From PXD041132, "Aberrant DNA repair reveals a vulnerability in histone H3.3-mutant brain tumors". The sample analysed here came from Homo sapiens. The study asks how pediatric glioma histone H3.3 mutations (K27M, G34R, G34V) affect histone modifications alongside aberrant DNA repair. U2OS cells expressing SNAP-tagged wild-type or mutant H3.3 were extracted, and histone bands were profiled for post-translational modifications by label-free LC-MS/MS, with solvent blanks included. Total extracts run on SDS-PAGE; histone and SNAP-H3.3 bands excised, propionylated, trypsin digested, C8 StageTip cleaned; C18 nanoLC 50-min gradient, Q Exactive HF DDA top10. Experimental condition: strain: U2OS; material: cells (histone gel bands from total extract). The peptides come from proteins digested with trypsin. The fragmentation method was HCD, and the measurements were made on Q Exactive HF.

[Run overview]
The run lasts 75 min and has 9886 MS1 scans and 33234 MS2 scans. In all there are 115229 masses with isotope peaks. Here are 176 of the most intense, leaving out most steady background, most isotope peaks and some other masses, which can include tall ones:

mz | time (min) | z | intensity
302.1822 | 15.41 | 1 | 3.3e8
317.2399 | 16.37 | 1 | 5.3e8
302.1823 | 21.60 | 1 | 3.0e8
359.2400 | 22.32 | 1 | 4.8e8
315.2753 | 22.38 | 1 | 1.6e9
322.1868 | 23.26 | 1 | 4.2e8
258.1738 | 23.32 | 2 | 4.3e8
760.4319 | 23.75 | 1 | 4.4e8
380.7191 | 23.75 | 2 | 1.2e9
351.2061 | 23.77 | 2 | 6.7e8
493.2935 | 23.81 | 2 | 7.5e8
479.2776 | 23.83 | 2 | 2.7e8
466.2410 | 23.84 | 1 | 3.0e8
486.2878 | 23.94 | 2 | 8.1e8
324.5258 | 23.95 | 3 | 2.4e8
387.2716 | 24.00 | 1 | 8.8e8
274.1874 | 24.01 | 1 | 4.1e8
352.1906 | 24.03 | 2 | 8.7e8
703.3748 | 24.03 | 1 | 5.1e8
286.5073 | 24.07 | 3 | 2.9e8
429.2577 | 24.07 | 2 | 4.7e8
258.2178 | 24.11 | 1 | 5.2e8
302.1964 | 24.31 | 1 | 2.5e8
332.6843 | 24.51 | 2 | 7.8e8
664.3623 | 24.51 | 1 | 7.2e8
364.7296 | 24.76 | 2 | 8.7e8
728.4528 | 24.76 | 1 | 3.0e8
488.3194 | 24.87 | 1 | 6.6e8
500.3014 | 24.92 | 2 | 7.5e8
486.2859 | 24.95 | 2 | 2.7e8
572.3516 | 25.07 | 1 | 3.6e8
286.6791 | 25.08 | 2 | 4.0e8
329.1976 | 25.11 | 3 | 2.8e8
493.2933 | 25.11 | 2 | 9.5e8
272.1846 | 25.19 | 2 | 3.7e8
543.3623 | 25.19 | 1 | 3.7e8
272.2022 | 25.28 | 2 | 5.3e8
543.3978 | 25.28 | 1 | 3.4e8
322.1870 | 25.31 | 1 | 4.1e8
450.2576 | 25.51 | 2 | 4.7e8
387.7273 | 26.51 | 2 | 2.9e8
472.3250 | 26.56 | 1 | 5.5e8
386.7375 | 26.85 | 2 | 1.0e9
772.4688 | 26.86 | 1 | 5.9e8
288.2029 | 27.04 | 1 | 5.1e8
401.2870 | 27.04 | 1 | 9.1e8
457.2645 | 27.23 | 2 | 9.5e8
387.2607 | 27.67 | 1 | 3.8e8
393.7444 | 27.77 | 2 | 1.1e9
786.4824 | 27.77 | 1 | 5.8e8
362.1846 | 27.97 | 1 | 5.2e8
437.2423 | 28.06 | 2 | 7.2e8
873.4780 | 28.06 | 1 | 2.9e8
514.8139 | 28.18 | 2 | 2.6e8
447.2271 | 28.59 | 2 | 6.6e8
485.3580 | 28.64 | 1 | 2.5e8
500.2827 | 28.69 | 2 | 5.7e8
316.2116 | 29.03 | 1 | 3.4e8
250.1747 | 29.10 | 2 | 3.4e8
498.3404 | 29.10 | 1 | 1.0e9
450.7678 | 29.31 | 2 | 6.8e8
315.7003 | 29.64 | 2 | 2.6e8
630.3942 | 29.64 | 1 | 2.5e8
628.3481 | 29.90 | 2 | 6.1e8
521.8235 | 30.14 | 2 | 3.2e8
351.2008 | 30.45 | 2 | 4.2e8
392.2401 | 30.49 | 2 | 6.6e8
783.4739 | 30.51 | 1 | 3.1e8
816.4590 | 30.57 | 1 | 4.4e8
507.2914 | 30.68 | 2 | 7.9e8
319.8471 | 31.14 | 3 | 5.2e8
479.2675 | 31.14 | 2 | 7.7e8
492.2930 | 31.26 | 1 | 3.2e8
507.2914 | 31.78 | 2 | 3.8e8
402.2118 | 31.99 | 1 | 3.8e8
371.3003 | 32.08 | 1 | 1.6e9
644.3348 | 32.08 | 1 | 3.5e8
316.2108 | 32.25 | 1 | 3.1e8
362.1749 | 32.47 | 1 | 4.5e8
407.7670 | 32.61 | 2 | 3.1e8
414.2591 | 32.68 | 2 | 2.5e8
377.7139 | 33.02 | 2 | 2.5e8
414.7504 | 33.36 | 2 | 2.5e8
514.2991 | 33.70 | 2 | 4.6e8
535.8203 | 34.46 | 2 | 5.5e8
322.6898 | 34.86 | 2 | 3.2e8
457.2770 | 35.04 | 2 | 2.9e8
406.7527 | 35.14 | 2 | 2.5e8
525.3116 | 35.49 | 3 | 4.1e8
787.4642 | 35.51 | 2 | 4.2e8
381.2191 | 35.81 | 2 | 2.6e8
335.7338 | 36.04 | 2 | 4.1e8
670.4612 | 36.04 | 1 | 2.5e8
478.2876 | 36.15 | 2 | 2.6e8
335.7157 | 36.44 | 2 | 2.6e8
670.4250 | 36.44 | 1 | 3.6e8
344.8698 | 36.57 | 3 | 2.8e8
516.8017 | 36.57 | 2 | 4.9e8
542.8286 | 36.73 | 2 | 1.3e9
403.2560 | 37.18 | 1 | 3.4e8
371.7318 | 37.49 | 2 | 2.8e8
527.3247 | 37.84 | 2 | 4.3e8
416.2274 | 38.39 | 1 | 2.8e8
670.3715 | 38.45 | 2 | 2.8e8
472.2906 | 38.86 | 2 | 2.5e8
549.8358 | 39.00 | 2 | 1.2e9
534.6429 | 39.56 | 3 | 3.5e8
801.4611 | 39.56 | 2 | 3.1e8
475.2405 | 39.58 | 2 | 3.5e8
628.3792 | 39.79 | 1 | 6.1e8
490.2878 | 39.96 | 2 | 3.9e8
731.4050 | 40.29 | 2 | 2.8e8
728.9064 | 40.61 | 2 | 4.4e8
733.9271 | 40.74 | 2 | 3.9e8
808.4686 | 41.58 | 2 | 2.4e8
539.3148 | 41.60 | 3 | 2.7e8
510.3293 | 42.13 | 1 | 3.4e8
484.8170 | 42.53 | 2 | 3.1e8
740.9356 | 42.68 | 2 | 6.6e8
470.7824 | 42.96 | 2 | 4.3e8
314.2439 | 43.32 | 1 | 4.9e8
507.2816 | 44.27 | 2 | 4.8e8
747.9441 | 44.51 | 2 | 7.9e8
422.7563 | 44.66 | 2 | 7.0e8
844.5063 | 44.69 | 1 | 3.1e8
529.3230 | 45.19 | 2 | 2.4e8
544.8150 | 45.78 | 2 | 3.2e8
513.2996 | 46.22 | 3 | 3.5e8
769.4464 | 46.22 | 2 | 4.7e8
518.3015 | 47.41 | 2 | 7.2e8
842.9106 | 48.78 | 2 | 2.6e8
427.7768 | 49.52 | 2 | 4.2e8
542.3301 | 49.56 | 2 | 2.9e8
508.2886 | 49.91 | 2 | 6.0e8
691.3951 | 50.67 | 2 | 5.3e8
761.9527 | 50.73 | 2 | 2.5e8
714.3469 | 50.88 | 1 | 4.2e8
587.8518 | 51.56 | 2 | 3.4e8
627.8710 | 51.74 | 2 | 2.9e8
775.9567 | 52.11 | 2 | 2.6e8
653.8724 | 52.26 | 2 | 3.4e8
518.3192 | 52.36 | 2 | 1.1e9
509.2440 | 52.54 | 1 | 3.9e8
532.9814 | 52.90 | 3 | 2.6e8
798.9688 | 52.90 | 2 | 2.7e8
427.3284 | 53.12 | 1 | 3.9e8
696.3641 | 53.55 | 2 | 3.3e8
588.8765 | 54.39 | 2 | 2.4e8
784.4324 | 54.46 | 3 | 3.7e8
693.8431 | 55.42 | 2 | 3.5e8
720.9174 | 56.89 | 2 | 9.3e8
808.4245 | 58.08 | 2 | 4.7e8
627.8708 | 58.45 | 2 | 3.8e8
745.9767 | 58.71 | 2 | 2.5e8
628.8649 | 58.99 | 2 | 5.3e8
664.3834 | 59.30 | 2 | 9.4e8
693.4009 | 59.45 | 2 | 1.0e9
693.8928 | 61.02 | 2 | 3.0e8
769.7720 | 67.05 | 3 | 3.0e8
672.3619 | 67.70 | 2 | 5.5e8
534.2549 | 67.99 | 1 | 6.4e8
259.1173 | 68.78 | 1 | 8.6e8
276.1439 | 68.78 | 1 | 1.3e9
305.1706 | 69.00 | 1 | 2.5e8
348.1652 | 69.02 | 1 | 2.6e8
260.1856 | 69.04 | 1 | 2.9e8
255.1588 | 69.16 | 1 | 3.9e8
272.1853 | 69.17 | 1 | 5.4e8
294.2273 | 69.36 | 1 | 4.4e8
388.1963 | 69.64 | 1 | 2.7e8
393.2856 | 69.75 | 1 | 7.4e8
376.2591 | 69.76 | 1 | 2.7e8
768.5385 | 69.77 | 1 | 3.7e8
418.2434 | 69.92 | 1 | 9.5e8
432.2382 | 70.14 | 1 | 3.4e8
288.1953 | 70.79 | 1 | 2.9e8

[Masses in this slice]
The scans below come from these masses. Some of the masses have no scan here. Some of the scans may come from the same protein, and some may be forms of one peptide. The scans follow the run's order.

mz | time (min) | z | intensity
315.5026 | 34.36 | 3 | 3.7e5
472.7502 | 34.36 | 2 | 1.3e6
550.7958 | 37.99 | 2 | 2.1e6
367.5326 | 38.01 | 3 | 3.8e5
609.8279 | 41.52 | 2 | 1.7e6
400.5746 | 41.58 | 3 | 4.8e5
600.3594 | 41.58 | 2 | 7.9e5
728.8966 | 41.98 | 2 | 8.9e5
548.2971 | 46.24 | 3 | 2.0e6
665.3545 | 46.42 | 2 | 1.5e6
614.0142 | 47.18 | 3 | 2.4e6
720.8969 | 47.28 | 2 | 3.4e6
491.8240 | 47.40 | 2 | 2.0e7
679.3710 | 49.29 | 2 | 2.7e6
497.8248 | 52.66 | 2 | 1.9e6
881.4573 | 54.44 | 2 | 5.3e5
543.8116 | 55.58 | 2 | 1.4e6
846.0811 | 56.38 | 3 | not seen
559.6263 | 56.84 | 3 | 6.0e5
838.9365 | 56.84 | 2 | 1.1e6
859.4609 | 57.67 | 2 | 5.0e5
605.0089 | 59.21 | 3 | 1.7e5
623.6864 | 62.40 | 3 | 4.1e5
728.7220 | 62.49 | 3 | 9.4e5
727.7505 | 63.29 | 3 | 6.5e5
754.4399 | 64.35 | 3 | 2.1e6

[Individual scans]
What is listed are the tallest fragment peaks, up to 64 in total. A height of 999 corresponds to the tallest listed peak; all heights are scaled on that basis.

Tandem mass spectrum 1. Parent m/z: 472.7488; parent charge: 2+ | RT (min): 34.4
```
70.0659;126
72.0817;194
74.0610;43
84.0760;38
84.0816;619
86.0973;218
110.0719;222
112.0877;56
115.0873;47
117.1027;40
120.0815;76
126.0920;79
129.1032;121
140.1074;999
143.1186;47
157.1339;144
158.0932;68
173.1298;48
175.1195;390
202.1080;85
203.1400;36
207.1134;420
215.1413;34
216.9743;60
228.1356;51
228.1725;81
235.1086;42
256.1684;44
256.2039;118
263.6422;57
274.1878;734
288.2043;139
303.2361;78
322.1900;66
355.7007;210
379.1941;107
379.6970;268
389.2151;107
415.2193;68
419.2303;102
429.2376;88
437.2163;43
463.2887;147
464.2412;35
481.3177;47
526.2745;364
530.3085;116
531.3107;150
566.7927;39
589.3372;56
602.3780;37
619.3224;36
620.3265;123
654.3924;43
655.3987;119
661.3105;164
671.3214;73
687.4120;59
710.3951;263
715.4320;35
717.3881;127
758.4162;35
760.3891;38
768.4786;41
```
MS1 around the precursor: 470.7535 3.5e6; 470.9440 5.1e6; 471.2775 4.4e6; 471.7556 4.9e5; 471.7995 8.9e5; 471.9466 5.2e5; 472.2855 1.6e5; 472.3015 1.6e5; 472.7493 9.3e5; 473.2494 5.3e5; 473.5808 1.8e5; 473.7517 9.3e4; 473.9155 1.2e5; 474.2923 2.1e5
First choice: SFK[Propionyl]HDVR, good
Interpreted peaks: 72.0817 (imm. V), 110.0719 (imm. H), 112.0877 (imm. R-17), 120.0815 (imm. F), 158.0932 (y(1)-17), 175.1195 (y(1)), 207.1134 (a(2)), 235.1086 (b(2)), 263.6422 (y(4)(2+)), 274.1878 (y(2)), 355.7007 (y(5)(2+)), 389.2151 (y(3)), 419.2303 (b(3)), 429.2376 (y(6)(2+)), 437.2163 (internal K[Propionyl]HD), 464.2412 (precursor-17(2+)), 526.2745 (y(4)), 671.3214 (b(5)), 710.3951 (y(5))

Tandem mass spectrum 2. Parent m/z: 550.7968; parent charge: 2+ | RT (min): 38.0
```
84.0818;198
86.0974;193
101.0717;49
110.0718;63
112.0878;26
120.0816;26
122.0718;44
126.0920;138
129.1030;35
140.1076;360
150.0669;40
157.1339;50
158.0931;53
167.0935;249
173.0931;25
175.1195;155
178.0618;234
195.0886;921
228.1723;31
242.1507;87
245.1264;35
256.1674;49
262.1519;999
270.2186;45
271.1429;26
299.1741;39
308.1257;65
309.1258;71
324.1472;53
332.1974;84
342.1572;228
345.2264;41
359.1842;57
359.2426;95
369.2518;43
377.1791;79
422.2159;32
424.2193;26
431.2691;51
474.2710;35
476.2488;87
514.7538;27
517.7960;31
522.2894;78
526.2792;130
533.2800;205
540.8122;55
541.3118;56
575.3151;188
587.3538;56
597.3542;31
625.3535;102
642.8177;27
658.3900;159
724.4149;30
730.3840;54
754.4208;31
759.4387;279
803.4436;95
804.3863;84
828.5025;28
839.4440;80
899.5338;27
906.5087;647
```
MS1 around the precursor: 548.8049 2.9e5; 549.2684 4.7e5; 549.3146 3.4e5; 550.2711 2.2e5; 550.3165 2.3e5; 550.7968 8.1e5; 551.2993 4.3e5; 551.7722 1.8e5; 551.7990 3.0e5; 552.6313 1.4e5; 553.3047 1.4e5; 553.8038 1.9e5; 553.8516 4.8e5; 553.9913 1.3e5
First choice: GHFK[Propionyl]VVDSR, good
Interpreted peaks: 110.0718 (imm. H), 112.0878 (imm. R-17), 120.0816 (imm. F), 158.0931 (y(1)-17), 167.0935 (a(2)), 175.1195 (y(1)), 195.0886 (b(2)), 245.1264 (y(2)-17), 262.1519 (y(2)), 324.1472 (b(3)-18), 332.1974 (internal FK[Propionyl]), 342.1572 (b(3)), 377.1791 (y(3)), 431.2691 (internal FK[Propionyl]V), 476.2488 (y(4)), 522.2894 (y(8)(2+)), 526.2792 (b(4)), 575.3151 (y(5)), 597.3542 (a(5)), 625.3535 (b(5)), 724.4149 (b(6)), 759.4387 (y(6)), 839.4440 (b(7)), 906.5087 (y(7))

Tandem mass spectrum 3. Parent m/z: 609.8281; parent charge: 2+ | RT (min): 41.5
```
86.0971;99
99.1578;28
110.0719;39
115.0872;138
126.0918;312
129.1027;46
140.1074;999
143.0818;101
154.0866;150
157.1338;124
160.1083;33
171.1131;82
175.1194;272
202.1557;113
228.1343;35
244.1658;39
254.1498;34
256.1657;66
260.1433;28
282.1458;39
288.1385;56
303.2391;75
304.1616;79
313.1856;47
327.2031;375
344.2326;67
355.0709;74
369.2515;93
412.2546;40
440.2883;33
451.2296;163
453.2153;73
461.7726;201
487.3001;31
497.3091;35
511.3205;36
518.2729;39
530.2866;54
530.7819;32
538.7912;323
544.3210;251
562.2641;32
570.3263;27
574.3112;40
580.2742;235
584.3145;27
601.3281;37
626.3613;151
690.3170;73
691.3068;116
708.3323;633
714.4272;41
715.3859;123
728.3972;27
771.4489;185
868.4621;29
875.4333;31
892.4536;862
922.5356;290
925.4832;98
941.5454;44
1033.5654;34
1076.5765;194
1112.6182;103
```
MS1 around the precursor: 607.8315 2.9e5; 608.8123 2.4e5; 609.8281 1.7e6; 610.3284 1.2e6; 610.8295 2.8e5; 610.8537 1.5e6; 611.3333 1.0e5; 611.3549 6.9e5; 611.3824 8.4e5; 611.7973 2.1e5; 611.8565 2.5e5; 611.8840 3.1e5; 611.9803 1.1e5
First choice: AAK[Propionyl]K[Propionyl]QEFER, good
Interpreted peaks: 115.0872 (a(2)), 143.0818 (b(2)), 175.1194 (y(1)), 256.1657 (b(4)(2+)), 304.1616 (y(2)), 313.1856 (internal K[Propionyl]Q), 327.2031 (b(3)), 369.2515 (internal K[Propionyl]K[Propionyl]), 440.2883 (internal AK[Propionyl]K[Propionyl]), 451.2296 (y(3)), 497.3091 (internal K[Propionyl]K[Propionyl]Q), 511.3205 (b(4)), 538.7912 (y(7)(2+)), 562.2641 (y(4)-18), 574.3112 (y(8)(2+)), 580.2742 (y(4)), 690.3170 (y(5)-18), 691.3068 (y(5)-17), 708.3323 (y(5)), 875.4333 (y(6)-17), 892.4536 (y(6)), 1076.5765 (y(7))

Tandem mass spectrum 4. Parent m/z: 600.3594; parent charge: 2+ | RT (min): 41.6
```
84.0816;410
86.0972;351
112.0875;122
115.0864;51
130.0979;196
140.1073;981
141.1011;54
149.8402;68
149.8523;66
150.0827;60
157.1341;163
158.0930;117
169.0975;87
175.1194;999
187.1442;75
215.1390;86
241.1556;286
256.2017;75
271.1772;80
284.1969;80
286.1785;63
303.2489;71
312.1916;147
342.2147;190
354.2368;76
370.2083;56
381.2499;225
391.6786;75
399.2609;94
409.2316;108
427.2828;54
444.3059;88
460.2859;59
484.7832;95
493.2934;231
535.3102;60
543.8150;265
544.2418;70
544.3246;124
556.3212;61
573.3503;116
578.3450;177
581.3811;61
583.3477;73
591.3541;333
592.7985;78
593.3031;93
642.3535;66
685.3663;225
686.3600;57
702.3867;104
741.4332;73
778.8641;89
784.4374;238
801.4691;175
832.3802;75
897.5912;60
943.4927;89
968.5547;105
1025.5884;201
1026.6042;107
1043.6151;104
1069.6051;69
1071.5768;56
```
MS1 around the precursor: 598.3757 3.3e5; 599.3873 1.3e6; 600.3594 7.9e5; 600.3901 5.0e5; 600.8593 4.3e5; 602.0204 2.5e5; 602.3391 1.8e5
First choice: LTK[Propionyl]VEELRR, good
Interpreted peaks: 86.0972 (imm. L/I), 112.0875 (imm. R-17), 158.0930 (y(1)-17), 175.1194 (y(1)), 187.1442 (a(2)), 215.1390 (b(2)), 241.1556 (b(4)-17(2+)), 256.2017 (internal K[Propionyl]V-28), 284.1969 (internal K[Propionyl]V), 286.1785 (internal TK[Propionyl]), 381.2499 (b(3)-18), 399.2609 (b(3)), 427.2828 (y(3)-17), 444.3059 (y(3)), 484.7832 (y(7)-17(2+)), 493.2934 (y(7)(2+)), 535.3102 (y(8)-17(2+)), 543.8150 (y(8)(2+)), 556.3212 (y(4)-17), 573.3503 (y(4)), 591.3541 (precursor-18(2+)), 685.3663 (y(5)-17), 702.3867 (y(5)), 784.4374 (y(6)-17), 801.4691 (y(6)), 968.5547 (y(7)-17), 1025.5884 (b(8)), 1069.6051 (y(8)-17)

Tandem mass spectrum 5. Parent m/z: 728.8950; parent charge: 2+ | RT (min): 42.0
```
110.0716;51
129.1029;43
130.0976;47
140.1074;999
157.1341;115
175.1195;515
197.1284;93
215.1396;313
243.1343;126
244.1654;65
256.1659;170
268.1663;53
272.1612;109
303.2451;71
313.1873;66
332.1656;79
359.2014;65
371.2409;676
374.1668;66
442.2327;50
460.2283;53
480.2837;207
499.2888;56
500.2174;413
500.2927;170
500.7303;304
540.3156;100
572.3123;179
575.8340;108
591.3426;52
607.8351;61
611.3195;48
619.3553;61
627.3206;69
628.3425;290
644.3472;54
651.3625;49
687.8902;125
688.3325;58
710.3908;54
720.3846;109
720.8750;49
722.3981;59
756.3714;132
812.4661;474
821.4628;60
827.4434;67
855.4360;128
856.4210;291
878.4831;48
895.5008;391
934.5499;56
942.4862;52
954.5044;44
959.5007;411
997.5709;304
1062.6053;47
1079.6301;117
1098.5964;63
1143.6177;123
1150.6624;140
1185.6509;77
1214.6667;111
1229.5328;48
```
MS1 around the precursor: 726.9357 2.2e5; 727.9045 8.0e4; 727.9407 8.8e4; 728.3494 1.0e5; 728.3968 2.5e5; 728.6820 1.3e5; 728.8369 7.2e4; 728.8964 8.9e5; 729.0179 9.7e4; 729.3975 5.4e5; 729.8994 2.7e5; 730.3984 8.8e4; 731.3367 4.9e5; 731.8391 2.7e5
First choice: ELAK[Propionyl]M[Oxidation]K[Propionyl]QEPVR, good
Interpreted peaks: 175.1195 (y(1)), 197.1284 (internal PV), 215.1396 (a(2)), 243.1343 (b(2)), 256.1659 (internal AK[Propionyl]), 313.1873 (internal K[Propionyl]Q), 332.1656 (internal K[Propionyl]M[Oxidation]), 371.2409 (y(3)), 442.2327 (internal K[Propionyl]QE), 480.2837 (b(4)-18), 540.3156 (y(8)-64(2+)), 572.3123 (y(8)(2+)), 575.8340 (y(9)-64(2+)), 607.8351 (y(9)(2+)), 611.3195 (y(5)-17), 627.3206 (b(5)-18), 628.3425 (y(5)), 644.3472 (internal K[Propionyl]M[Oxidation]K[Propionyl]Q), 720.3846 (precursor-17(2+)), 812.4661 (y(6)), 895.5008 (y(7)-64), 959.5007 (y(7)), 1079.6301 (y(8)-64), 1143.6177 (y(8)), 1150.6624 (y(9)-64), 1214.6667 (y(9))

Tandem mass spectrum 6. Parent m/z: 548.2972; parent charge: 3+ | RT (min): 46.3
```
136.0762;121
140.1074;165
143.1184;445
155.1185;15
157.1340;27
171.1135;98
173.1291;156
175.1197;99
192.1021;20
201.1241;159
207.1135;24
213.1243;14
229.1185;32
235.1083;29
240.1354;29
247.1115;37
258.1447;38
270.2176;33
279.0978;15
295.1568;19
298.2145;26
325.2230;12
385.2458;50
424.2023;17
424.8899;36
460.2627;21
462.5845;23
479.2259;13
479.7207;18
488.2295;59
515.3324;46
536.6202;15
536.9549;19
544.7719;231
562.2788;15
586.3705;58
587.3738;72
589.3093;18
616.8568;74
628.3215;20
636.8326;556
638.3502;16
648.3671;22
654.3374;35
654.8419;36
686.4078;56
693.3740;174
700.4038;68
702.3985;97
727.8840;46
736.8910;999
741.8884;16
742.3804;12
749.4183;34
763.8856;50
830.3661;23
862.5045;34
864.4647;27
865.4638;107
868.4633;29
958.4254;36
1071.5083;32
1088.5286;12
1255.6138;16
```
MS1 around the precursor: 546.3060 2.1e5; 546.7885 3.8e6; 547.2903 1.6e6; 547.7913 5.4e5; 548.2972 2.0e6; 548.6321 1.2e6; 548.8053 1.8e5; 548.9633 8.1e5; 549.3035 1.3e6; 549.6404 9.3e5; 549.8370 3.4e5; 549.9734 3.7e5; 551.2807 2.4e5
First choice: GISIK[Propionyl]LQEEERER, good
Interpreted peaks: 143.1184 (a(2)), 171.1135 (b(2)), 173.1291 (internal IS-28), 175.1197 (y(1)), 201.1241 (internal IS), 240.1354 (b(3)-18), 258.1447 (b(3)), 270.2176 (internal IK[Propionyl]-28), 295.1568 (y(4)(2+)), 298.2145 (internal IK[Propionyl]), 385.2458 (internal SIK[Propionyl]), 424.2023 (y(6)(2+)), 460.2627 (y(3)), 462.5845 (y(10)(3+)), 479.2259 (y(7)-18(2+)), 479.7207 (y(7)-17(2+)), 488.2295 (y(7)(2+)), 544.7719 (y(8)(2+)), 589.3093 (y(4)), 628.3215 (y(9)-17(2+)), 636.8326 (y(9)(2+)), 693.3740 (y(10)(2+)), 727.8840 (y(11)-18(2+)), 736.8910 (y(11)(2+)), 830.3661 (y(6)-17), 958.4254 (y(7)-17), 1071.5083 (y(8)-17), 1088.5286 (y(8))

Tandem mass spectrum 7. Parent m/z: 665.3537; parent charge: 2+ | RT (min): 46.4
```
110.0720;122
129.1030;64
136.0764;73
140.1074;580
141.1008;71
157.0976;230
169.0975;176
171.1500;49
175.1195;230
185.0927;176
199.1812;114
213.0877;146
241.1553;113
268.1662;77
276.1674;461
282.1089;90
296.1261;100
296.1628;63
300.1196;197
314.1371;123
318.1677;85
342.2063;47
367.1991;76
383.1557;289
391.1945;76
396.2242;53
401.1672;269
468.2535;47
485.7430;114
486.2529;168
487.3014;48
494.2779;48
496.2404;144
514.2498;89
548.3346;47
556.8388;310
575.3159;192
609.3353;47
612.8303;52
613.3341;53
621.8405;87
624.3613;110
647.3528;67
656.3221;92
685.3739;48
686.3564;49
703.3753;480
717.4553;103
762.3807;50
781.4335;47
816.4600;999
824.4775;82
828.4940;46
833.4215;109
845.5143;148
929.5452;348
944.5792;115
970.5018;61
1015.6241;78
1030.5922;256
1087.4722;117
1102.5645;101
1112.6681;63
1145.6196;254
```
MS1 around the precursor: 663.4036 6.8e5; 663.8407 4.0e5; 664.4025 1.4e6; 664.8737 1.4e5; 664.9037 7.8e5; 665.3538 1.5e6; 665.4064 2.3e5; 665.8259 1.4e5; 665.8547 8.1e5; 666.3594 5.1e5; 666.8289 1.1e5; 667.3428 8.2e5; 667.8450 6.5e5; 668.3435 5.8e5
First choice: SPDTILQK[Propionyl]DTR, good
Interpreted peaks: 157.0976 (a(2)), 175.1195 (y(1)), 185.0927 (b(2)), 213.0877 (internal PD), 276.1674 (y(2)), 282.1089 (b(3)-18), 296.1261 (internal PDT-18), 300.1196 (b(3)), 314.1371 (internal PDT), 383.1557 (b(4)-18), 391.1945 (y(3)), 401.1672 (b(4)), 496.2404 (b(5)-18), 514.2498 (b(5)), 575.3159 (y(4)), 612.8303 (y(10)-18(2+)), 613.3341 (y(10)-18(2+) 13C), 621.8405 (y(10)(2+)), 703.3753 (y(5)), 816.4600 (y(6)), 929.5452 (y(7)), 1030.5922 (y(8)), 1145.6196 (y(9))

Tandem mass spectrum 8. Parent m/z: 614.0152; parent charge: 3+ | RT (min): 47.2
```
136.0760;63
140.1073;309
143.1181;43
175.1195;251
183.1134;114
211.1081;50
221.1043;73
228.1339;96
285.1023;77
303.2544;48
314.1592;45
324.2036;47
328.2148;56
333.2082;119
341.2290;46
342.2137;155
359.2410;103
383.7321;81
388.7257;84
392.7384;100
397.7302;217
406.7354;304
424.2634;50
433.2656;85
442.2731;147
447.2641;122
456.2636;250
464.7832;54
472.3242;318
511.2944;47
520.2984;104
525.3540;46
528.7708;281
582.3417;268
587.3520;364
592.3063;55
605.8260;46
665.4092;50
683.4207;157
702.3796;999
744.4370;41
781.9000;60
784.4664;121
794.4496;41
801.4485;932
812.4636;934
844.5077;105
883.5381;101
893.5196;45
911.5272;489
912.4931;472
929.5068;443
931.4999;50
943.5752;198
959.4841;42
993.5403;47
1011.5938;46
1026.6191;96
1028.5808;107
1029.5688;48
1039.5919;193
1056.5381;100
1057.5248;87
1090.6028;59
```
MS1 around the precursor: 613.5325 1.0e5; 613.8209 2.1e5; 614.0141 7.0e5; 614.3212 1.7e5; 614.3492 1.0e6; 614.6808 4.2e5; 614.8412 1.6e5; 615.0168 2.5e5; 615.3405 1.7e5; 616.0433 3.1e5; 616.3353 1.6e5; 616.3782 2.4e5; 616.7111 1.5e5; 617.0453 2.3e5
First choice: IPYITNVLNQPDLALR, tentative; IPYITNVLQNPDLALR, speculative
These differ by one swap of neighbours.
Interpreted peaks (first sequence): 136.0760 (imm. Y), 175.1195 (y(1)), 228.1339 (internal LN), 341.2290 (y(3)-18), 342.2137 (y(3)-17), 359.2410 (y(3)), 397.7302 (y(7)-18(2+)), 406.7354 (y(7)(2+)), 472.3242 (y(4)), 511.2944 (y(9)-18(2+)), 520.2984 (y(9)(2+)), 587.3520 (y(5)), 702.3796 (b(6)), 794.4496 (y(7)-18), 801.4485 (b(7)), 812.4636 (y(7)), 1028.5808 (b(9)), 1039.5919 (y(9))

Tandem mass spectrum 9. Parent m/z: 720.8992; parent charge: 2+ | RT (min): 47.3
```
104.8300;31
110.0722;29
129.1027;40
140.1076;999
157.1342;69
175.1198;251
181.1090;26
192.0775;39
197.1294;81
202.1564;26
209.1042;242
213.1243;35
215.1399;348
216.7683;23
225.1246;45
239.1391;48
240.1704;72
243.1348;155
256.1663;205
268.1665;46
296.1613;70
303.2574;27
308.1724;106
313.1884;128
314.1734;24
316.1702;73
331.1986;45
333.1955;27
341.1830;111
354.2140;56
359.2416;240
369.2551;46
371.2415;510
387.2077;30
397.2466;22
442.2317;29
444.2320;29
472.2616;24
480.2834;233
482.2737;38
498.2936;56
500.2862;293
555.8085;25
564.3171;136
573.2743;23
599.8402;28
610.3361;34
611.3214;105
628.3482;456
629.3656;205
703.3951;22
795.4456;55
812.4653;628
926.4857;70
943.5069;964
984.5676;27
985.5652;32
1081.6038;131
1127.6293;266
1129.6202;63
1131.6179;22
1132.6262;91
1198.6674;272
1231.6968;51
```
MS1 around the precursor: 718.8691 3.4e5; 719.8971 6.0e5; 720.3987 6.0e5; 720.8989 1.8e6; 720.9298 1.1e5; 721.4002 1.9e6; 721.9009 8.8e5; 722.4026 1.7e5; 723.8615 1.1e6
Relative to scan 5, this peptide measures about 15.99 Da lighter. Recurring here: that scan's b(2), y(1), y(3), y(5) and y(6). Moved by the same mass, divided by the ion's charge: that scan's y(7) to 943.5069, y(8) to 1127.6293, y(8)(2+) to 564.3171, y(9) to 1198.6674, y(9)(2+) to 599.8402.
First choice: ELAK[Propionyl]MK[Propionyl]QEPVR, good
Interpreted peaks: 175.1198 (y(1)), 197.1294 (internal PV), 215.1399 (a(2)), 225.1246 (b(2)-18), 243.1348 (b(2)), 256.1663 (internal AK[Propionyl]), 296.1613 (b(3)-18), 313.1884 (internal K[Propionyl]Q), 314.1734 (b(3)), 316.1702 (internal K[Propionyl]M), 354.2140 (y(3)-17), 371.2415 (y(3)), 387.2077 (internal AK[Propionyl]M), 442.2317 (internal K[Propionyl]QE), 444.2320 (internal MK[Propionyl]Q), 472.2616 (y(7)(2+)), 480.2834 (b(4)-18), 482.2737 (y(4)-18), 498.2936 (b(4)), 500.2862 (y(4)), 555.8085 (y(8)-17(2+)), 564.3171 (y(8)(2+)), 573.2743 (internal MK[Propionyl]QE), 599.8402 (y(9)(2+)), 610.3361 (y(5)-18), 611.3214 (b(5)-18), 628.3482 (y(5)), 795.4456 (b(6)-18), 812.4653 (y(6)), 926.4857 (y(7)-17), 943.5069 (y(7)), 1127.6293 (y(8)), 1198.6674 (y(9))

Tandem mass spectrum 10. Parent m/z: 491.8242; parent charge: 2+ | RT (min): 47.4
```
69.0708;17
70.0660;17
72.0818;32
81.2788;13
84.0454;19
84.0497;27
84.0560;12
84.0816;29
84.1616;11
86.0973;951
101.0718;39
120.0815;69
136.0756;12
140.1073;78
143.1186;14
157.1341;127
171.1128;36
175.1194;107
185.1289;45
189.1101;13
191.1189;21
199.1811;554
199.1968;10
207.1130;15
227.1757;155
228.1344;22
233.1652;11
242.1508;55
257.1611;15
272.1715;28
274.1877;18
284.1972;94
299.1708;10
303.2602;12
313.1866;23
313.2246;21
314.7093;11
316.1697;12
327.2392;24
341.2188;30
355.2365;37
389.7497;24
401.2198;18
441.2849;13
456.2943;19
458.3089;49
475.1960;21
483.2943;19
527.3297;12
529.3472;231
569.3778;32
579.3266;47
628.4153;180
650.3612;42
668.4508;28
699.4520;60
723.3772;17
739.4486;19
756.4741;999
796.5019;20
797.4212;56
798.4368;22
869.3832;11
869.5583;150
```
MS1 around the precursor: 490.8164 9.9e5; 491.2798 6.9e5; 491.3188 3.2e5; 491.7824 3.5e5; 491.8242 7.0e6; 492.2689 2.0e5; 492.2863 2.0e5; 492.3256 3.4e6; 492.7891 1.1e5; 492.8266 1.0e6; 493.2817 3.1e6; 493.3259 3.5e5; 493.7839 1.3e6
First choice: ILGAVAK[Propionyl]VR, good
Interpreted peaks: 72.0818 (imm. V), 86.0973 (imm. L/I), 143.1186 (internal LG-28), 171.1128 (internal LG), 175.1194 (y(1)), 199.1811 (a(2)), 227.1757 (b(2)), 228.1344 (internal GAV), 242.1508 (internal LGA), 257.1611 (y(2)-17), 274.1877 (y(2)), 284.1972 (b(3)), 299.1708 (internal GAVA), 314.7093 (y(5)(2+)), 327.2392 (a(4)), 341.2188 (internal LGAV), 355.2365 (b(4)), 441.2849 (y(3)-17), 458.3089 (y(3)), 529.3472 (y(4)), 628.4153 (y(5)), 699.4520 (y(6)), 739.4486 (y(7)-17), 756.4741 (y(7)), 869.5583 (y(8))

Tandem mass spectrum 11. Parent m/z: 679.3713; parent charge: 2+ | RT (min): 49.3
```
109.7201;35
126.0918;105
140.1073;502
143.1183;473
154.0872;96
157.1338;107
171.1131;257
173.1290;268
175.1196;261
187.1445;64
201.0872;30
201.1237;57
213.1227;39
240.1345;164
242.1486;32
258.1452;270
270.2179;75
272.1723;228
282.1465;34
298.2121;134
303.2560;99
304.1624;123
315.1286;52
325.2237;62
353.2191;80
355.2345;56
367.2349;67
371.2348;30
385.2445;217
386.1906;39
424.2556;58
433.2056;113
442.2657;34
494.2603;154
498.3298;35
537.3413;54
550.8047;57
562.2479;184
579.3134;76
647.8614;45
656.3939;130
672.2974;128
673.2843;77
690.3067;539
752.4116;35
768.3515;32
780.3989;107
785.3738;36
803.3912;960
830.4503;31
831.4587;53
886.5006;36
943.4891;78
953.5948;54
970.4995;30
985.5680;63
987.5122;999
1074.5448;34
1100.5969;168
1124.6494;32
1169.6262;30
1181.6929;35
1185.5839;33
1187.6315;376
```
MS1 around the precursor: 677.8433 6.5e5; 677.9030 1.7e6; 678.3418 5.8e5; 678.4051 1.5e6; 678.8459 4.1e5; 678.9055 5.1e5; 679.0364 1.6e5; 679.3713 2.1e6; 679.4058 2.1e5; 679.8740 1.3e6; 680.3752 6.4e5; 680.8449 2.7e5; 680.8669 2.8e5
Compared with scan 6, the neutral mass is about 285.14 Da lighter. The peaks in common include scan 6's b(2), b(3) and y(1). Shifted by that mass, divided by the ion's charge: scan 6's y(4) to 304.1624 (y(2) here), y(8) to 803.3912 (y(6) here), y(9)(2+) to 494.2603 (y(7)(2+) here), y(10)(2+) to 550.8047 (y(8)(2+) here).
First choice: GISIK[Propionyl]LQEEER, good
Interpreted peaks: 143.1183 (a(2)), 171.1131 (b(2)), 173.1290 (internal IS-28), 175.1196 (y(1)), 201.1237 (internal IS), 240.1345 (b(3)-18), 242.1486 (internal LQ), 258.1452 (b(3)), 270.2179 (internal IK[Propionyl]-28), 298.2121 (internal IK[Propionyl]), 304.1624 (y(2)), 353.2191 (b(4)-18), 367.2349 (internal SIK[Propionyl]-18), 385.2445 (internal SIK[Propionyl]), 433.2056 (y(3)), 494.2603 (y(7)(2+)), 498.3298 (internal ISIK[Propionyl]), 537.3413 (b(5)-18), 550.8047 (y(8)(2+)), 562.2479 (y(4)), 672.2974 (y(5)-18), 673.2843 (y(5)-17), 690.3067 (y(5)), 785.3738 (y(6)-18), 803.3912 (y(6)), 987.5122 (y(7)), 1100.5969 (y(8)), 1169.6262 (y(9)-18), 1187.6315 (y(9))

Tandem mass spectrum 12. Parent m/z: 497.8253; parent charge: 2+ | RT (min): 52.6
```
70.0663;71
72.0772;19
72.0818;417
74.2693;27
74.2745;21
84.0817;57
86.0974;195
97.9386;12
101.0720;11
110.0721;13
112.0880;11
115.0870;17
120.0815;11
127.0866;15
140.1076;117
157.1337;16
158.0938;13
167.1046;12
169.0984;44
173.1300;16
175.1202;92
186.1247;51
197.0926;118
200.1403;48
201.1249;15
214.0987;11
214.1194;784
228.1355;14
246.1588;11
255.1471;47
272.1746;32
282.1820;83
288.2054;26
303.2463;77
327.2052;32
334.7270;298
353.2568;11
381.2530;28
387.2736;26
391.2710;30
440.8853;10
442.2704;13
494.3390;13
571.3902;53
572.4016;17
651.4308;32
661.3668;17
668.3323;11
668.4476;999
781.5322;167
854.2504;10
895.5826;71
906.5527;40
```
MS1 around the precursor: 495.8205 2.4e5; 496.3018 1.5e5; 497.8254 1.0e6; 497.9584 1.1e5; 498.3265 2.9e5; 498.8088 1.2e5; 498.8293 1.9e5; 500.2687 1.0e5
First choice: VNIPK[Propionyl]VLR, good
Interpreted peaks: 70.0663 (imm. P), 72.0818 (imm. V), 86.0974 (imm. L/I), 112.0880 (imm. R-17), 158.0938 (y(1)-17), 175.1202 (y(1)), 186.1247 (a(2)), 197.0926 (b(2)-17), 200.1403 (internal NI-28), 214.1194 (b(2)), 228.1355 (internal NI), 282.1820 (internal PK[Propionyl]), 288.2054 (y(2)), 327.2052 (b(3)), 334.7270 (y(5)(2+)), 381.2530 (internal PK[Propionyl]V), 387.2736 (y(3)), 391.2710 (y(6)(2+)), 494.3390 (internal IPK[Propionyl]V), 571.3902 (y(4)), 651.4308 (y(5)-17), 668.4476 (y(5)), 781.5322 (y(6)), 895.5826 (y(7))

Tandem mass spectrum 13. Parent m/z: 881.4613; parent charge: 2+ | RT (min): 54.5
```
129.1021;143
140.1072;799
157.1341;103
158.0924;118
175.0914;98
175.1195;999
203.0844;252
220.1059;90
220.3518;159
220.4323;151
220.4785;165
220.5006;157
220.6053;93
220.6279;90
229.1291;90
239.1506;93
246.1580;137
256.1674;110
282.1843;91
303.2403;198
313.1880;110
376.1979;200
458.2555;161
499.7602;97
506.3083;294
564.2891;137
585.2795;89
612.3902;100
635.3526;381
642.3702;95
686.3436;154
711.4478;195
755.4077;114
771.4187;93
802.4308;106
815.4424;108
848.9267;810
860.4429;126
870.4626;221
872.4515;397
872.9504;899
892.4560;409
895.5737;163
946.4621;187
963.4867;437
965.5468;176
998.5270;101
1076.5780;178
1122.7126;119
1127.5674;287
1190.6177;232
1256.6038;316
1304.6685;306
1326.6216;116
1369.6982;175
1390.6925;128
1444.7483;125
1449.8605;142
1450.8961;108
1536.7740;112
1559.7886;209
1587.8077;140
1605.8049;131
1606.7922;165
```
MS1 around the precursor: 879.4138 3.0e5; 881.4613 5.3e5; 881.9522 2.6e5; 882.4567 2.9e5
First choice: MAVRNNLAGAEELFAR, firm
Interpreted peaks: 158.0924 (y(1)-17), 175.0914 (a(2)), 175.1195 (y(1)), 203.0844 (b(2)), 229.1291 (y(2)-17), 246.1580 (y(2)), 313.1880 (internal LAGA), 376.1979 (y(3)-17), 458.2555 (b(4)), 499.7602 (b(10)(2+)), 506.3083 (y(4)), 564.2891 (b(11)(2+)), 635.3526 (y(5)), 686.3436 (b(6)), 771.4187 (y(14)-18(2+)), 870.4626 (b(8)), 872.4515 (precursor-18(2+)), 872.9504 (precursor-17(2+)), 892.4560 (y(8)), 946.4621 (y(9)-17), 963.4867 (y(9)), 998.5270 (b(10)), 1076.5780 (y(10)), 1127.5674 (b(11)), 1190.6177 (y(11)), 1256.6038 (b(12)), 1304.6685 (y(12)), 1369.6982 (b(13)), 1587.8077 (b(15))

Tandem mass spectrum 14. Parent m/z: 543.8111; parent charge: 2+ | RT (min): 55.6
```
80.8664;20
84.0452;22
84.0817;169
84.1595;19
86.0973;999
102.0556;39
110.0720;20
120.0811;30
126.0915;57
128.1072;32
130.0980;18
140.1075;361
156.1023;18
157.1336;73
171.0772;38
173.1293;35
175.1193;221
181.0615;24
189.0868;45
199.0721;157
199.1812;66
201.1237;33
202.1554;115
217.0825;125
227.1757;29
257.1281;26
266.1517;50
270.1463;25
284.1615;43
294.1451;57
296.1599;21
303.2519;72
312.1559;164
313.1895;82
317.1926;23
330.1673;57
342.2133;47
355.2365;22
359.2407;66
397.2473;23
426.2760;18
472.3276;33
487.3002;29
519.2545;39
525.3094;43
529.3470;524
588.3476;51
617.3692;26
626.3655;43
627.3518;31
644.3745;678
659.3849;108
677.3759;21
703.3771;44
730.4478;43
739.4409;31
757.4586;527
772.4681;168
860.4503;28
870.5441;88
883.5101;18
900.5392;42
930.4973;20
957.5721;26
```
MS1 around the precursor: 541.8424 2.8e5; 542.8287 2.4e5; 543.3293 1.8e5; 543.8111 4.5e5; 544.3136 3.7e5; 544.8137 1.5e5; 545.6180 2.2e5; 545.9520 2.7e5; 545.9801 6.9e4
First choice: ESLIDGIK[Propionyl]R, good
Interpreted peaks: 84.0452 (imm. E-18), 86.0973 (imm. L/I), 102.0556 (a(1)), 173.1293 (internal SL-28), 175.1193 (y(1)), 189.0868 (a(2)), 199.0721 (b(2)-18), 199.1812 (internal LI-28), 201.1237 (internal SL), 217.0825 (b(2)), 227.1757 (internal LI), 312.1559 (b(3)-18), 330.1673 (b(3)), 342.2133 (y(2)-17), 355.2365 (internal GIK[Propionyl]), 359.2407 (y(2)), 472.3276 (y(3)), 529.3470 (y(4)), 626.3655 (y(5)-18), 627.3518 (y(5)-17), 644.3745 (y(5)), 739.4409 (y(6)-18), 757.4586 (y(6)), 870.5441 (y(7)), 957.5721 (y(8))

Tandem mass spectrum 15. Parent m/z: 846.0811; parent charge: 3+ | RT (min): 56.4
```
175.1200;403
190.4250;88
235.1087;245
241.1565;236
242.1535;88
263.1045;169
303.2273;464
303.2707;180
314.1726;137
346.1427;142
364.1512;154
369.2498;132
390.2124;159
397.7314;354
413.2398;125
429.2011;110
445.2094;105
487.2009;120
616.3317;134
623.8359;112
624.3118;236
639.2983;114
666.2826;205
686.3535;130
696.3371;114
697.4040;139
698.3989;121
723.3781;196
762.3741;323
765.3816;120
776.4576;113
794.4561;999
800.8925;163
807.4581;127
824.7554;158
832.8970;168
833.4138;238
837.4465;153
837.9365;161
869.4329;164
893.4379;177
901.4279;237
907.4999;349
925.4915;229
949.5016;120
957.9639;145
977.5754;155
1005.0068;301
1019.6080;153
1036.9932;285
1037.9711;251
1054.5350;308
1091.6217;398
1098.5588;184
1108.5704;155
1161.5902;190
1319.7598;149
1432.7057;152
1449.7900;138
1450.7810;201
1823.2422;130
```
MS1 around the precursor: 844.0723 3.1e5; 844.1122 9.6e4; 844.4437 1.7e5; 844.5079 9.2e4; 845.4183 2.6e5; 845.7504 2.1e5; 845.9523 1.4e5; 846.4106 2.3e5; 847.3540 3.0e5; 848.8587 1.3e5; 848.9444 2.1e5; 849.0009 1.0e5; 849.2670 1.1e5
First choice: DFTVSALHGDMDQK[Propionyl]ERDVIM[Oxidation]R with an M+1 precursor, tentative
Interpreted peaks: 175.1200 (y(1)), 235.1087 (a(2)), 263.1045 (b(2)), 346.1427 (b(3)-18), 364.1512 (b(3)), 445.2094 (b(4)-18), 623.8359 (y(9)(2+)), 800.8925 (y(13)-64(2+)), 832.8970 (y(13)(2+)), 901.4279 (y(14)(2+)), 957.9639 (y(15)(2+)), 1005.0068 (y(17)-64(2+)), 1036.9932 (y(17)(2+))

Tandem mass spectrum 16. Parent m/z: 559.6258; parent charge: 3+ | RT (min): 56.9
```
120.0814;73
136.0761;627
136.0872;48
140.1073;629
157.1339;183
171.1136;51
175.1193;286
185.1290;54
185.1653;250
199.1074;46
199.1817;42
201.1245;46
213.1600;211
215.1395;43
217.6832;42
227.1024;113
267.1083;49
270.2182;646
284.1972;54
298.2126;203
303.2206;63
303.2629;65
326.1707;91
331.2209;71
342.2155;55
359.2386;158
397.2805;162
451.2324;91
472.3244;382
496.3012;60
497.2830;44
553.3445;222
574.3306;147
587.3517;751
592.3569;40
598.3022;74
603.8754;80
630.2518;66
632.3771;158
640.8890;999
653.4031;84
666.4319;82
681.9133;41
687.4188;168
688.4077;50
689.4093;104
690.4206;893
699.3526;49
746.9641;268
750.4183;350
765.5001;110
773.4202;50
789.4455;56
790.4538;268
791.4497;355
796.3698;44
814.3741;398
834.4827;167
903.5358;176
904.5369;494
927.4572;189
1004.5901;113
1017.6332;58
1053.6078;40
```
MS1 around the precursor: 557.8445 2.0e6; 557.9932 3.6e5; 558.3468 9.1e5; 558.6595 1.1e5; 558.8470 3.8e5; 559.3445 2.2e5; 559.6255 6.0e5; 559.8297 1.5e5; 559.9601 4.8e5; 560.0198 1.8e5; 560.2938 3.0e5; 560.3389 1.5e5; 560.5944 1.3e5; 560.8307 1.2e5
First choice: ALEHFTDLYDIK[Propionyl]R, good
Interpreted peaks: 120.0814 (imm. F), 136.0761 (imm. Y), 157.1339 (a(2)), 175.1193 (y(1)), 185.1290 (b(2)), 342.2155 (y(2)-17), 359.2386 (y(2)), 451.2324 (b(4)), 472.3244 (y(3)), 587.3517 (y(4)), 598.3022 (b(5)), 699.3526 (b(6)), 750.4183 (y(5)), 796.3698 (b(7)-18), 814.3741 (b(7)), 927.4572 (b(8))

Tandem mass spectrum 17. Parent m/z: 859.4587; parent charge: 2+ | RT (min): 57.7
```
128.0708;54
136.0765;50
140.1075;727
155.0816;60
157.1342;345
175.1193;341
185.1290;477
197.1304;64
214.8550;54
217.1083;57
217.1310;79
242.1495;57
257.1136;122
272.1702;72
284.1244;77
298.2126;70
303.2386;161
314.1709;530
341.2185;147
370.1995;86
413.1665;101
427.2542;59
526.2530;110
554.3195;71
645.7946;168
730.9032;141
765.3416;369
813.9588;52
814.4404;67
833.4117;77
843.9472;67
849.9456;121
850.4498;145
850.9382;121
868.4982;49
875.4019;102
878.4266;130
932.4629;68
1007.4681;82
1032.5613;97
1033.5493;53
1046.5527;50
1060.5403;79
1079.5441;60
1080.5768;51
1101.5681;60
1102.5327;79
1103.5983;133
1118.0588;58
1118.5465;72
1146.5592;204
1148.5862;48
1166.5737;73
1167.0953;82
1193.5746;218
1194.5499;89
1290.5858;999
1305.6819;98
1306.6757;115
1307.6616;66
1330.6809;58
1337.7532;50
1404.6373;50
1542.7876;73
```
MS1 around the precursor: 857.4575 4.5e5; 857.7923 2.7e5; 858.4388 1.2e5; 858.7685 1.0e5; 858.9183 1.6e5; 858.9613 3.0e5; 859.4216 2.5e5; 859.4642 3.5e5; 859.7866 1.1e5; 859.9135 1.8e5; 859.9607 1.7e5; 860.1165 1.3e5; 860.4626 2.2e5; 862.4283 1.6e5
First choice: K[Propionyl]GVAINFVTEEDK[Propionyl]R, fair; [Propionyl]-KGVAINFVTEEDK[Propionyl]R, speculative
The doubt is over which residue is modified.
Interpreted peaks (first sequence): 157.1342 (a(1)), 175.1193 (y(1)), 242.1495 (b(2)), 341.2185 (b(3)), 833.4117 (y(6)), 850.4498 (precursor-18(2+)), 850.9382 (precursor-17(2+)), 868.4982 (b(8)-17), 932.4629 (y(7)), 1079.5441 (y(8)), 1193.5746 (y(9)), 1306.6757 (y(10))

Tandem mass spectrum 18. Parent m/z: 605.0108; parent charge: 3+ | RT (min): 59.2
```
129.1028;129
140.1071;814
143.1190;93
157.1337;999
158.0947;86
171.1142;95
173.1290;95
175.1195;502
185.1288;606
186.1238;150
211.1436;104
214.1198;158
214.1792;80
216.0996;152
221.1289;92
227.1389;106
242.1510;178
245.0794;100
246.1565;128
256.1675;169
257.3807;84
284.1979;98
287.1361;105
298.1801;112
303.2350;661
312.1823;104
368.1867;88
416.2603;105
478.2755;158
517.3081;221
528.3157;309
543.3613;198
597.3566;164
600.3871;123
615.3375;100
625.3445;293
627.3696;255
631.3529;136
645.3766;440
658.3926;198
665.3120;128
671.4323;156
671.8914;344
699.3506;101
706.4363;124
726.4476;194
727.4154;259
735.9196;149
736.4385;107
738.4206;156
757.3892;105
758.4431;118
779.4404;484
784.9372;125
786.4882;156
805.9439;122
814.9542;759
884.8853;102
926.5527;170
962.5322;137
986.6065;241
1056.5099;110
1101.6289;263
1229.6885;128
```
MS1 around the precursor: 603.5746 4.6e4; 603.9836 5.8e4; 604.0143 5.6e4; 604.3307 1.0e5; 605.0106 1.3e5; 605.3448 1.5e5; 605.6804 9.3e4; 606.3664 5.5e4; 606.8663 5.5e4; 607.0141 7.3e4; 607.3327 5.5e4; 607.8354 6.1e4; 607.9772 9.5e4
First choice: ALASQLQDSLKDLK[Propionyl]AR, good
Interpreted peaks: 157.1337 (a(2)), 158.0947 (y(1)-17), 175.1195 (y(1)), 185.1288 (b(2)), 216.0996 (internal SQ), 242.1510 (internal QL), 246.1565 (y(2)), 256.1675 (b(3)), 287.1361 (internal ASQ), 543.3613 (y(4)), 658.3926 (y(5)), 671.8914 (y(11)(2+)), 727.4154 (y(12)-17(2+)), 735.9196 (y(12)(2+)), 779.4404 (y(13)(2+)), 786.4882 (y(6)), 805.9439 (y(14)-18(2+)), 814.9542 (y(14)(2+)), 986.6065 (y(8)), 1101.6289 (y(9)), 1229.6885 (y(10))

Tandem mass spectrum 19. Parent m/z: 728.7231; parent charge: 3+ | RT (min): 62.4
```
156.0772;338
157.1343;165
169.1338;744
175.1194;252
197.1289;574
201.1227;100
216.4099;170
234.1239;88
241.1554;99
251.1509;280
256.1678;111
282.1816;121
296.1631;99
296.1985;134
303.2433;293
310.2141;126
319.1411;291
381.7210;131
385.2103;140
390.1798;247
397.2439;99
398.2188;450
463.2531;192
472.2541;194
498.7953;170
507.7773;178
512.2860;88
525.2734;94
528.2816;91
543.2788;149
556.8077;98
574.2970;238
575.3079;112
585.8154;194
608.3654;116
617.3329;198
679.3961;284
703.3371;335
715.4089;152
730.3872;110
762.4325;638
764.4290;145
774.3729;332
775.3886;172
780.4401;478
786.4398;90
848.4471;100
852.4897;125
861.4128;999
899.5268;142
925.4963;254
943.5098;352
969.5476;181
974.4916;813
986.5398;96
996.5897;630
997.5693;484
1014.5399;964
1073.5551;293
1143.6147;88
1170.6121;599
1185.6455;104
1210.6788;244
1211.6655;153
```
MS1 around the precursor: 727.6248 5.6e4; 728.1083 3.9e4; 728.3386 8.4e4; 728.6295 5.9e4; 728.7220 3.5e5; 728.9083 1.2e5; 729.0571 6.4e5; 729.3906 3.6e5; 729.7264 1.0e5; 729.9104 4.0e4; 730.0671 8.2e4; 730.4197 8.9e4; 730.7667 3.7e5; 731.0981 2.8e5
First choice: not identified

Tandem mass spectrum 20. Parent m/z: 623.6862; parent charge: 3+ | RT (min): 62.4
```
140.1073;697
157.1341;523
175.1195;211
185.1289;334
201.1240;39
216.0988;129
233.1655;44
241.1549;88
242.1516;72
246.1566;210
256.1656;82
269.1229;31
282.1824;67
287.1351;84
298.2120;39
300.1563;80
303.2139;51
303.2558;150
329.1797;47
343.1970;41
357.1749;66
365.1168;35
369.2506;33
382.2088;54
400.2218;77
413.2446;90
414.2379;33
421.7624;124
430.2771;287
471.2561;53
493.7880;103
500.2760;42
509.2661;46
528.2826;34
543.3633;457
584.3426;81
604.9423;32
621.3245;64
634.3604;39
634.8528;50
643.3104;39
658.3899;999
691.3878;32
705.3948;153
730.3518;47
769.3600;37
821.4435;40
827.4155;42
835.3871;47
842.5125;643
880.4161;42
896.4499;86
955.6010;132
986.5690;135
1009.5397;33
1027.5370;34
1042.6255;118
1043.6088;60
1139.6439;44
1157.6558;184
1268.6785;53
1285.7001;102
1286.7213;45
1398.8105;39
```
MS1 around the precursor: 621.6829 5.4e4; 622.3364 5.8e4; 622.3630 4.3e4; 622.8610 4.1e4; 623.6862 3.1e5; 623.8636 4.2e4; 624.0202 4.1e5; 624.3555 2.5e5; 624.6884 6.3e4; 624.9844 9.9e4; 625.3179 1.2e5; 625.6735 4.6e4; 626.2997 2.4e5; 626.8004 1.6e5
Compared with scan 18, the neutral mass is about 56.03 Da heavier. Recurring here: scan 18's b(2), b(3), y(1), y(2), y(4) and y(5). Shifted by that mass: scan 18's y(6) to 842.5125, y(8) to 1042.6255, y(9) to 1157.6558, y(10) to 1285.7001.
First choice: ALASQLQDSLK[Propionyl]DLK[Propionyl]AR, good
Interpreted peaks: 157.1341 (a(2)), 175.1195 (y(1)), 185.1289 (b(2)), 201.1240 (internal SL), 216.0988 (internal SQ), 242.1516 (internal QL), 246.1566 (y(2)), 256.1656 (b(3)), 269.1229 (internal ASQ-18), 287.1351 (internal ASQ), 298.2120 (internal LK[Propionyl]), 300.1563 (internal K[Propionyl]D), 343.1970 (b(4)), 357.1749 (internal LQD), 369.2506 (internal LK[Propionyl]A), 400.2218 (internal LASQ), 413.2446 (y(3)-17), 421.7624 (y(6)(2+)), 430.2771 (y(3)), 471.2561 (b(5)), 500.2760 (internal DSLK[Propionyl]), 543.3633 (y(4)), 584.3426 (b(6)), 634.3604 (y(10)-18(2+)), 634.8528 (y(10)-17(2+)), 658.3899 (y(5)), 691.3878 (y(11)-17(2+)), 827.4155 (b(8)), 842.5125 (y(6)), 896.4499 (b(9)-18), 955.6010 (y(7)), 1009.5397 (b(10)-18), 1027.5370 (b(10)), 1042.6255 (y(8)), 1139.6439 (y(9)-18), 1157.6558 (y(9)), 1268.6785 (y(10)-17), 1285.7001 (y(10)), 1398.8105 (y(11))

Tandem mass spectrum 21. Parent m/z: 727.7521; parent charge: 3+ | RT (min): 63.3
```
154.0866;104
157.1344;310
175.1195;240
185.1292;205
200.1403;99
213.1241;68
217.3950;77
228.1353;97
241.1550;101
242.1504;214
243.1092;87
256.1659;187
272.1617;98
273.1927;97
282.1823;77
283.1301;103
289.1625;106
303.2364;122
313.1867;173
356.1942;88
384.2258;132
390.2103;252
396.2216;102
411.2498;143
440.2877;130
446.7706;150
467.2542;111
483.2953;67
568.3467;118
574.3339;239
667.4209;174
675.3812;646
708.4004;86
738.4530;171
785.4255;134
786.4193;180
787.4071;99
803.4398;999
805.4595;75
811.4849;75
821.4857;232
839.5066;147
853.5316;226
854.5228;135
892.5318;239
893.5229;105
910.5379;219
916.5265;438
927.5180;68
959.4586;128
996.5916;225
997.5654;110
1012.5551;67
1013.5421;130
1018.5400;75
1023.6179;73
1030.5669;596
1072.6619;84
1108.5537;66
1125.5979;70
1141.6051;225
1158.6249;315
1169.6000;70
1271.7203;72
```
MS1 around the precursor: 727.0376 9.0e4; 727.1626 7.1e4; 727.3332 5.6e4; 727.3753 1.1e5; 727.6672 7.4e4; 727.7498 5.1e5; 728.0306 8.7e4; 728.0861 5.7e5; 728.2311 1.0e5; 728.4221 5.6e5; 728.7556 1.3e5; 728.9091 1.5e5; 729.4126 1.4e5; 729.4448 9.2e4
First choice: ALAK[Propionyl]QVATALQNLQTK[Propionyl]TNR, good
Interpreted peaks: 157.1344 (a(2)), 175.1195 (y(1)), 185.1292 (b(2)), 200.1403 (internal QV-28), 228.1353 (internal QV), 242.1504 (internal LQ), 243.1092 (internal QN), 256.1659 (b(3)), 272.1617 (internal VAT), 289.1625 (y(2)), 313.1867 (internal K[Propionyl]Q), 356.1942 (internal LQN), 384.2258 (internal AK[Propionyl]Q), 390.2103 (y(3)), 411.2498 (b(8)-18(2+)), 440.2877 (b(4)), 446.7706 (b(9)-18(2+)), 483.2953 (internal AK[Propionyl]QV), 568.3467 (b(5)), 574.3339 (y(4)), 667.4209 (b(6)), 675.3812 (y(5)), 738.4530 (b(7)), 785.4255 (y(6)-18), 786.4193 (y(6)-17), 803.4398 (y(6)), 821.4857 (b(8)-18), 839.5066 (b(8)), 892.5318 (b(9)-18), 910.5379 (b(9)), 916.5265 (y(7)), 1012.5551 (y(8)-18), 1013.5421 (y(8)-17), 1023.6179 (b(10)), 1030.5669 (y(8)), 1141.6051 (y(9)-17), 1158.6249 (y(9)), 1271.7203 (y(10))

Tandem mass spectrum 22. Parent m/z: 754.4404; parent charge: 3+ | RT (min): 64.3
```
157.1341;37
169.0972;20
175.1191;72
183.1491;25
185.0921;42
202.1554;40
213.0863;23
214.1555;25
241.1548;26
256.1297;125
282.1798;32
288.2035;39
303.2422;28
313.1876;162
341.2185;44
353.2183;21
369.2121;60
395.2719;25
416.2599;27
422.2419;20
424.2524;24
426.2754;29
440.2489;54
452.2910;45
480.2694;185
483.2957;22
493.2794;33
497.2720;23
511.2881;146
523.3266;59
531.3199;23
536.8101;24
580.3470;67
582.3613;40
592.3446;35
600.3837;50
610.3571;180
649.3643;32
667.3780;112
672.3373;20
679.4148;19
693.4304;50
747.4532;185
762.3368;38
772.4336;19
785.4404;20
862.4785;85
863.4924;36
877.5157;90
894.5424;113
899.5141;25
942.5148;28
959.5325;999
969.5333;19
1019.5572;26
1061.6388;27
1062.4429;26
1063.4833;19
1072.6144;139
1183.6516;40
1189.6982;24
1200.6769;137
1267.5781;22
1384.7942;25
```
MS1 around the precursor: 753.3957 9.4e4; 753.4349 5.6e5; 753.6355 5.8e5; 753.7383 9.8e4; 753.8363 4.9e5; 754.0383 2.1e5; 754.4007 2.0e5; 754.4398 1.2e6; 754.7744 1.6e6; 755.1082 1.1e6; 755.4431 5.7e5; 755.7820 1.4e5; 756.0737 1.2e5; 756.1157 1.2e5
First choice: SPAIAAVGPIK[Propionyl]QLPDFK[Propionyl]QIR, good
Interpreted peaks: 169.0972 (internal PA), 175.1191 (y(1)), 185.0921 (b(2)), 213.0863 (internal PD), 256.1297 (b(3)), 282.1798 (internal PAI), 288.2035 (y(2)), 313.1876 (internal K[Propionyl]Q), 341.2185 (a(4)), 353.2183 (internal PAIA), 369.2121 (b(4)), 416.2599 (y(3)), 422.2419 (b(5)-18), 424.2524 (internal PAIAA), 440.2489 (b(5)), 480.2694 (y(7)(2+)), 483.2957 (a(6)), 493.2794 (b(6)-18), 511.2881 (b(6)), 523.3266 (internal PIK[Propionyl]Q), 531.3199 (b(11)(2+)), 536.8101 (y(8)(2+)), 582.3613 (a(7)), 592.3446 (b(7)-18), 600.3837 (y(4)), 610.3571 (b(7)), 649.3643 (b(8)-18), 667.3780 (b(8)), 672.3373 (internal PDFK[Propionyl]Q), 747.4532 (y(5)), 862.4785 (y(6)), 877.5157 (b(10)), 959.5325 (y(7)), 1061.6388 (b(11)), 1072.6144 (y(8)), 1183.6516 (y(9)-17), 1189.6982 (b(12)), 1200.6769 (y(9)), 1384.7942 (y(10))

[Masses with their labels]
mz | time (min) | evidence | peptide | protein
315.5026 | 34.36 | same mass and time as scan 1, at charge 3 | SFK[Propionyl]HDVR | HSPA14
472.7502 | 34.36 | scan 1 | SFK[Propionyl]HDVR | HSPA14
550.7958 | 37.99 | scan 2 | GHFK[Propionyl]VVDSR | FTSJ3
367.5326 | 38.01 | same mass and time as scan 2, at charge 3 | GHFK[Propionyl]VVDSR | FTSJ3
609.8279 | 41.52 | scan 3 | AAK[Propionyl]K[Propionyl]QEFER | CCDC59
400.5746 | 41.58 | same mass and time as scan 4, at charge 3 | LTK[Propionyl]VEELRR | UHRF1
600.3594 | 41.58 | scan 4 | LTK[Propionyl]VEELRR | UHRF1
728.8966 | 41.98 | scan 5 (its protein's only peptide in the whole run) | ELAK[Propionyl]M[Oxidation]K[Propionyl]QEPVR | RHOC (rests on one peptide)
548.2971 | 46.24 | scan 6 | GISIK[Propionyl]LQEEERER | RPS17
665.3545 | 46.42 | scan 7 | SPDTILQK[Propionyl]DTR | EIF2S2
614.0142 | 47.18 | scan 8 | IPYITNVLNQPDLALR (only a guess) | -
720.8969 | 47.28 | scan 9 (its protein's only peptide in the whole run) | ELAK[Propionyl]MK[Propionyl]QEPVR | RHOC (rests on one peptide)
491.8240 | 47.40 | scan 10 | ILGAVAK[Propionyl]VR | VCL
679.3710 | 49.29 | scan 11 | GISIK[Propionyl]LQEEER | RPS17
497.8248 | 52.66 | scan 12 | VNIPK[Propionyl]VLR | CLTC (or a close relative)
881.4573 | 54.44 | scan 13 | MAVRNNLAGAEELFAR | CLTC
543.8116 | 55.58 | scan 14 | ESLIDGIK[Propionyl]R | AHCY (or a close relative)
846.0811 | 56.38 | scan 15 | DFTVSALHGDMDQK[Propionyl]ERDVIM[Oxidation]R with an M+1 precursor (only a guess) | EIF4A2, if the peptide is right
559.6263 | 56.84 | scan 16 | ALEHFTDLYDIK[Propionyl]R | CLTC
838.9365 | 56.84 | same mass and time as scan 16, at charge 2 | ALEHFTDLYDIK[Propionyl]R | CLTC
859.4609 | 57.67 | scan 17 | K[Propionyl]GVAINFVTEEDK[Propionyl]R (site uncertain) | EIF4A2
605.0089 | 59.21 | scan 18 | ALASQLQDSLKDLK[Propionyl]AR | VCL
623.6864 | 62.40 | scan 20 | ALASQLQDSLK[Propionyl]DLK[Propionyl]AR | VCL
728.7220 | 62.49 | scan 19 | unknown | -
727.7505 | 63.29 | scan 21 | ALAK[Propionyl]QVATALQNLQTK[Propionyl]TNR | VCL
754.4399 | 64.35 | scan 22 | SPAIAAVGPIK[Propionyl]QLPDFK[Propionyl]QIR | PMPCB

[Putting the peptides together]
- Scans 6 and 11: 2 peptides of Small ribosomal subunit protein eS17 (RPS17, P08708). These scans cover residues 68-80 of its 135 residues.
- Scans 10, 18, 20 and 21: 3 peptides of Vinculin (VCL, P18206). These scans cover residues 461-479, 571-586 and 824-832 of its 1134 residues.
- Scans 12, 13 and 16: 3 peptides of Clathrin heavy chain 1 (CLTC, Q00610). These scans cover residues 351-366, 626-638 and 1343-1350 of its 1675 residues. 1 of the peptides could also come from a close relative.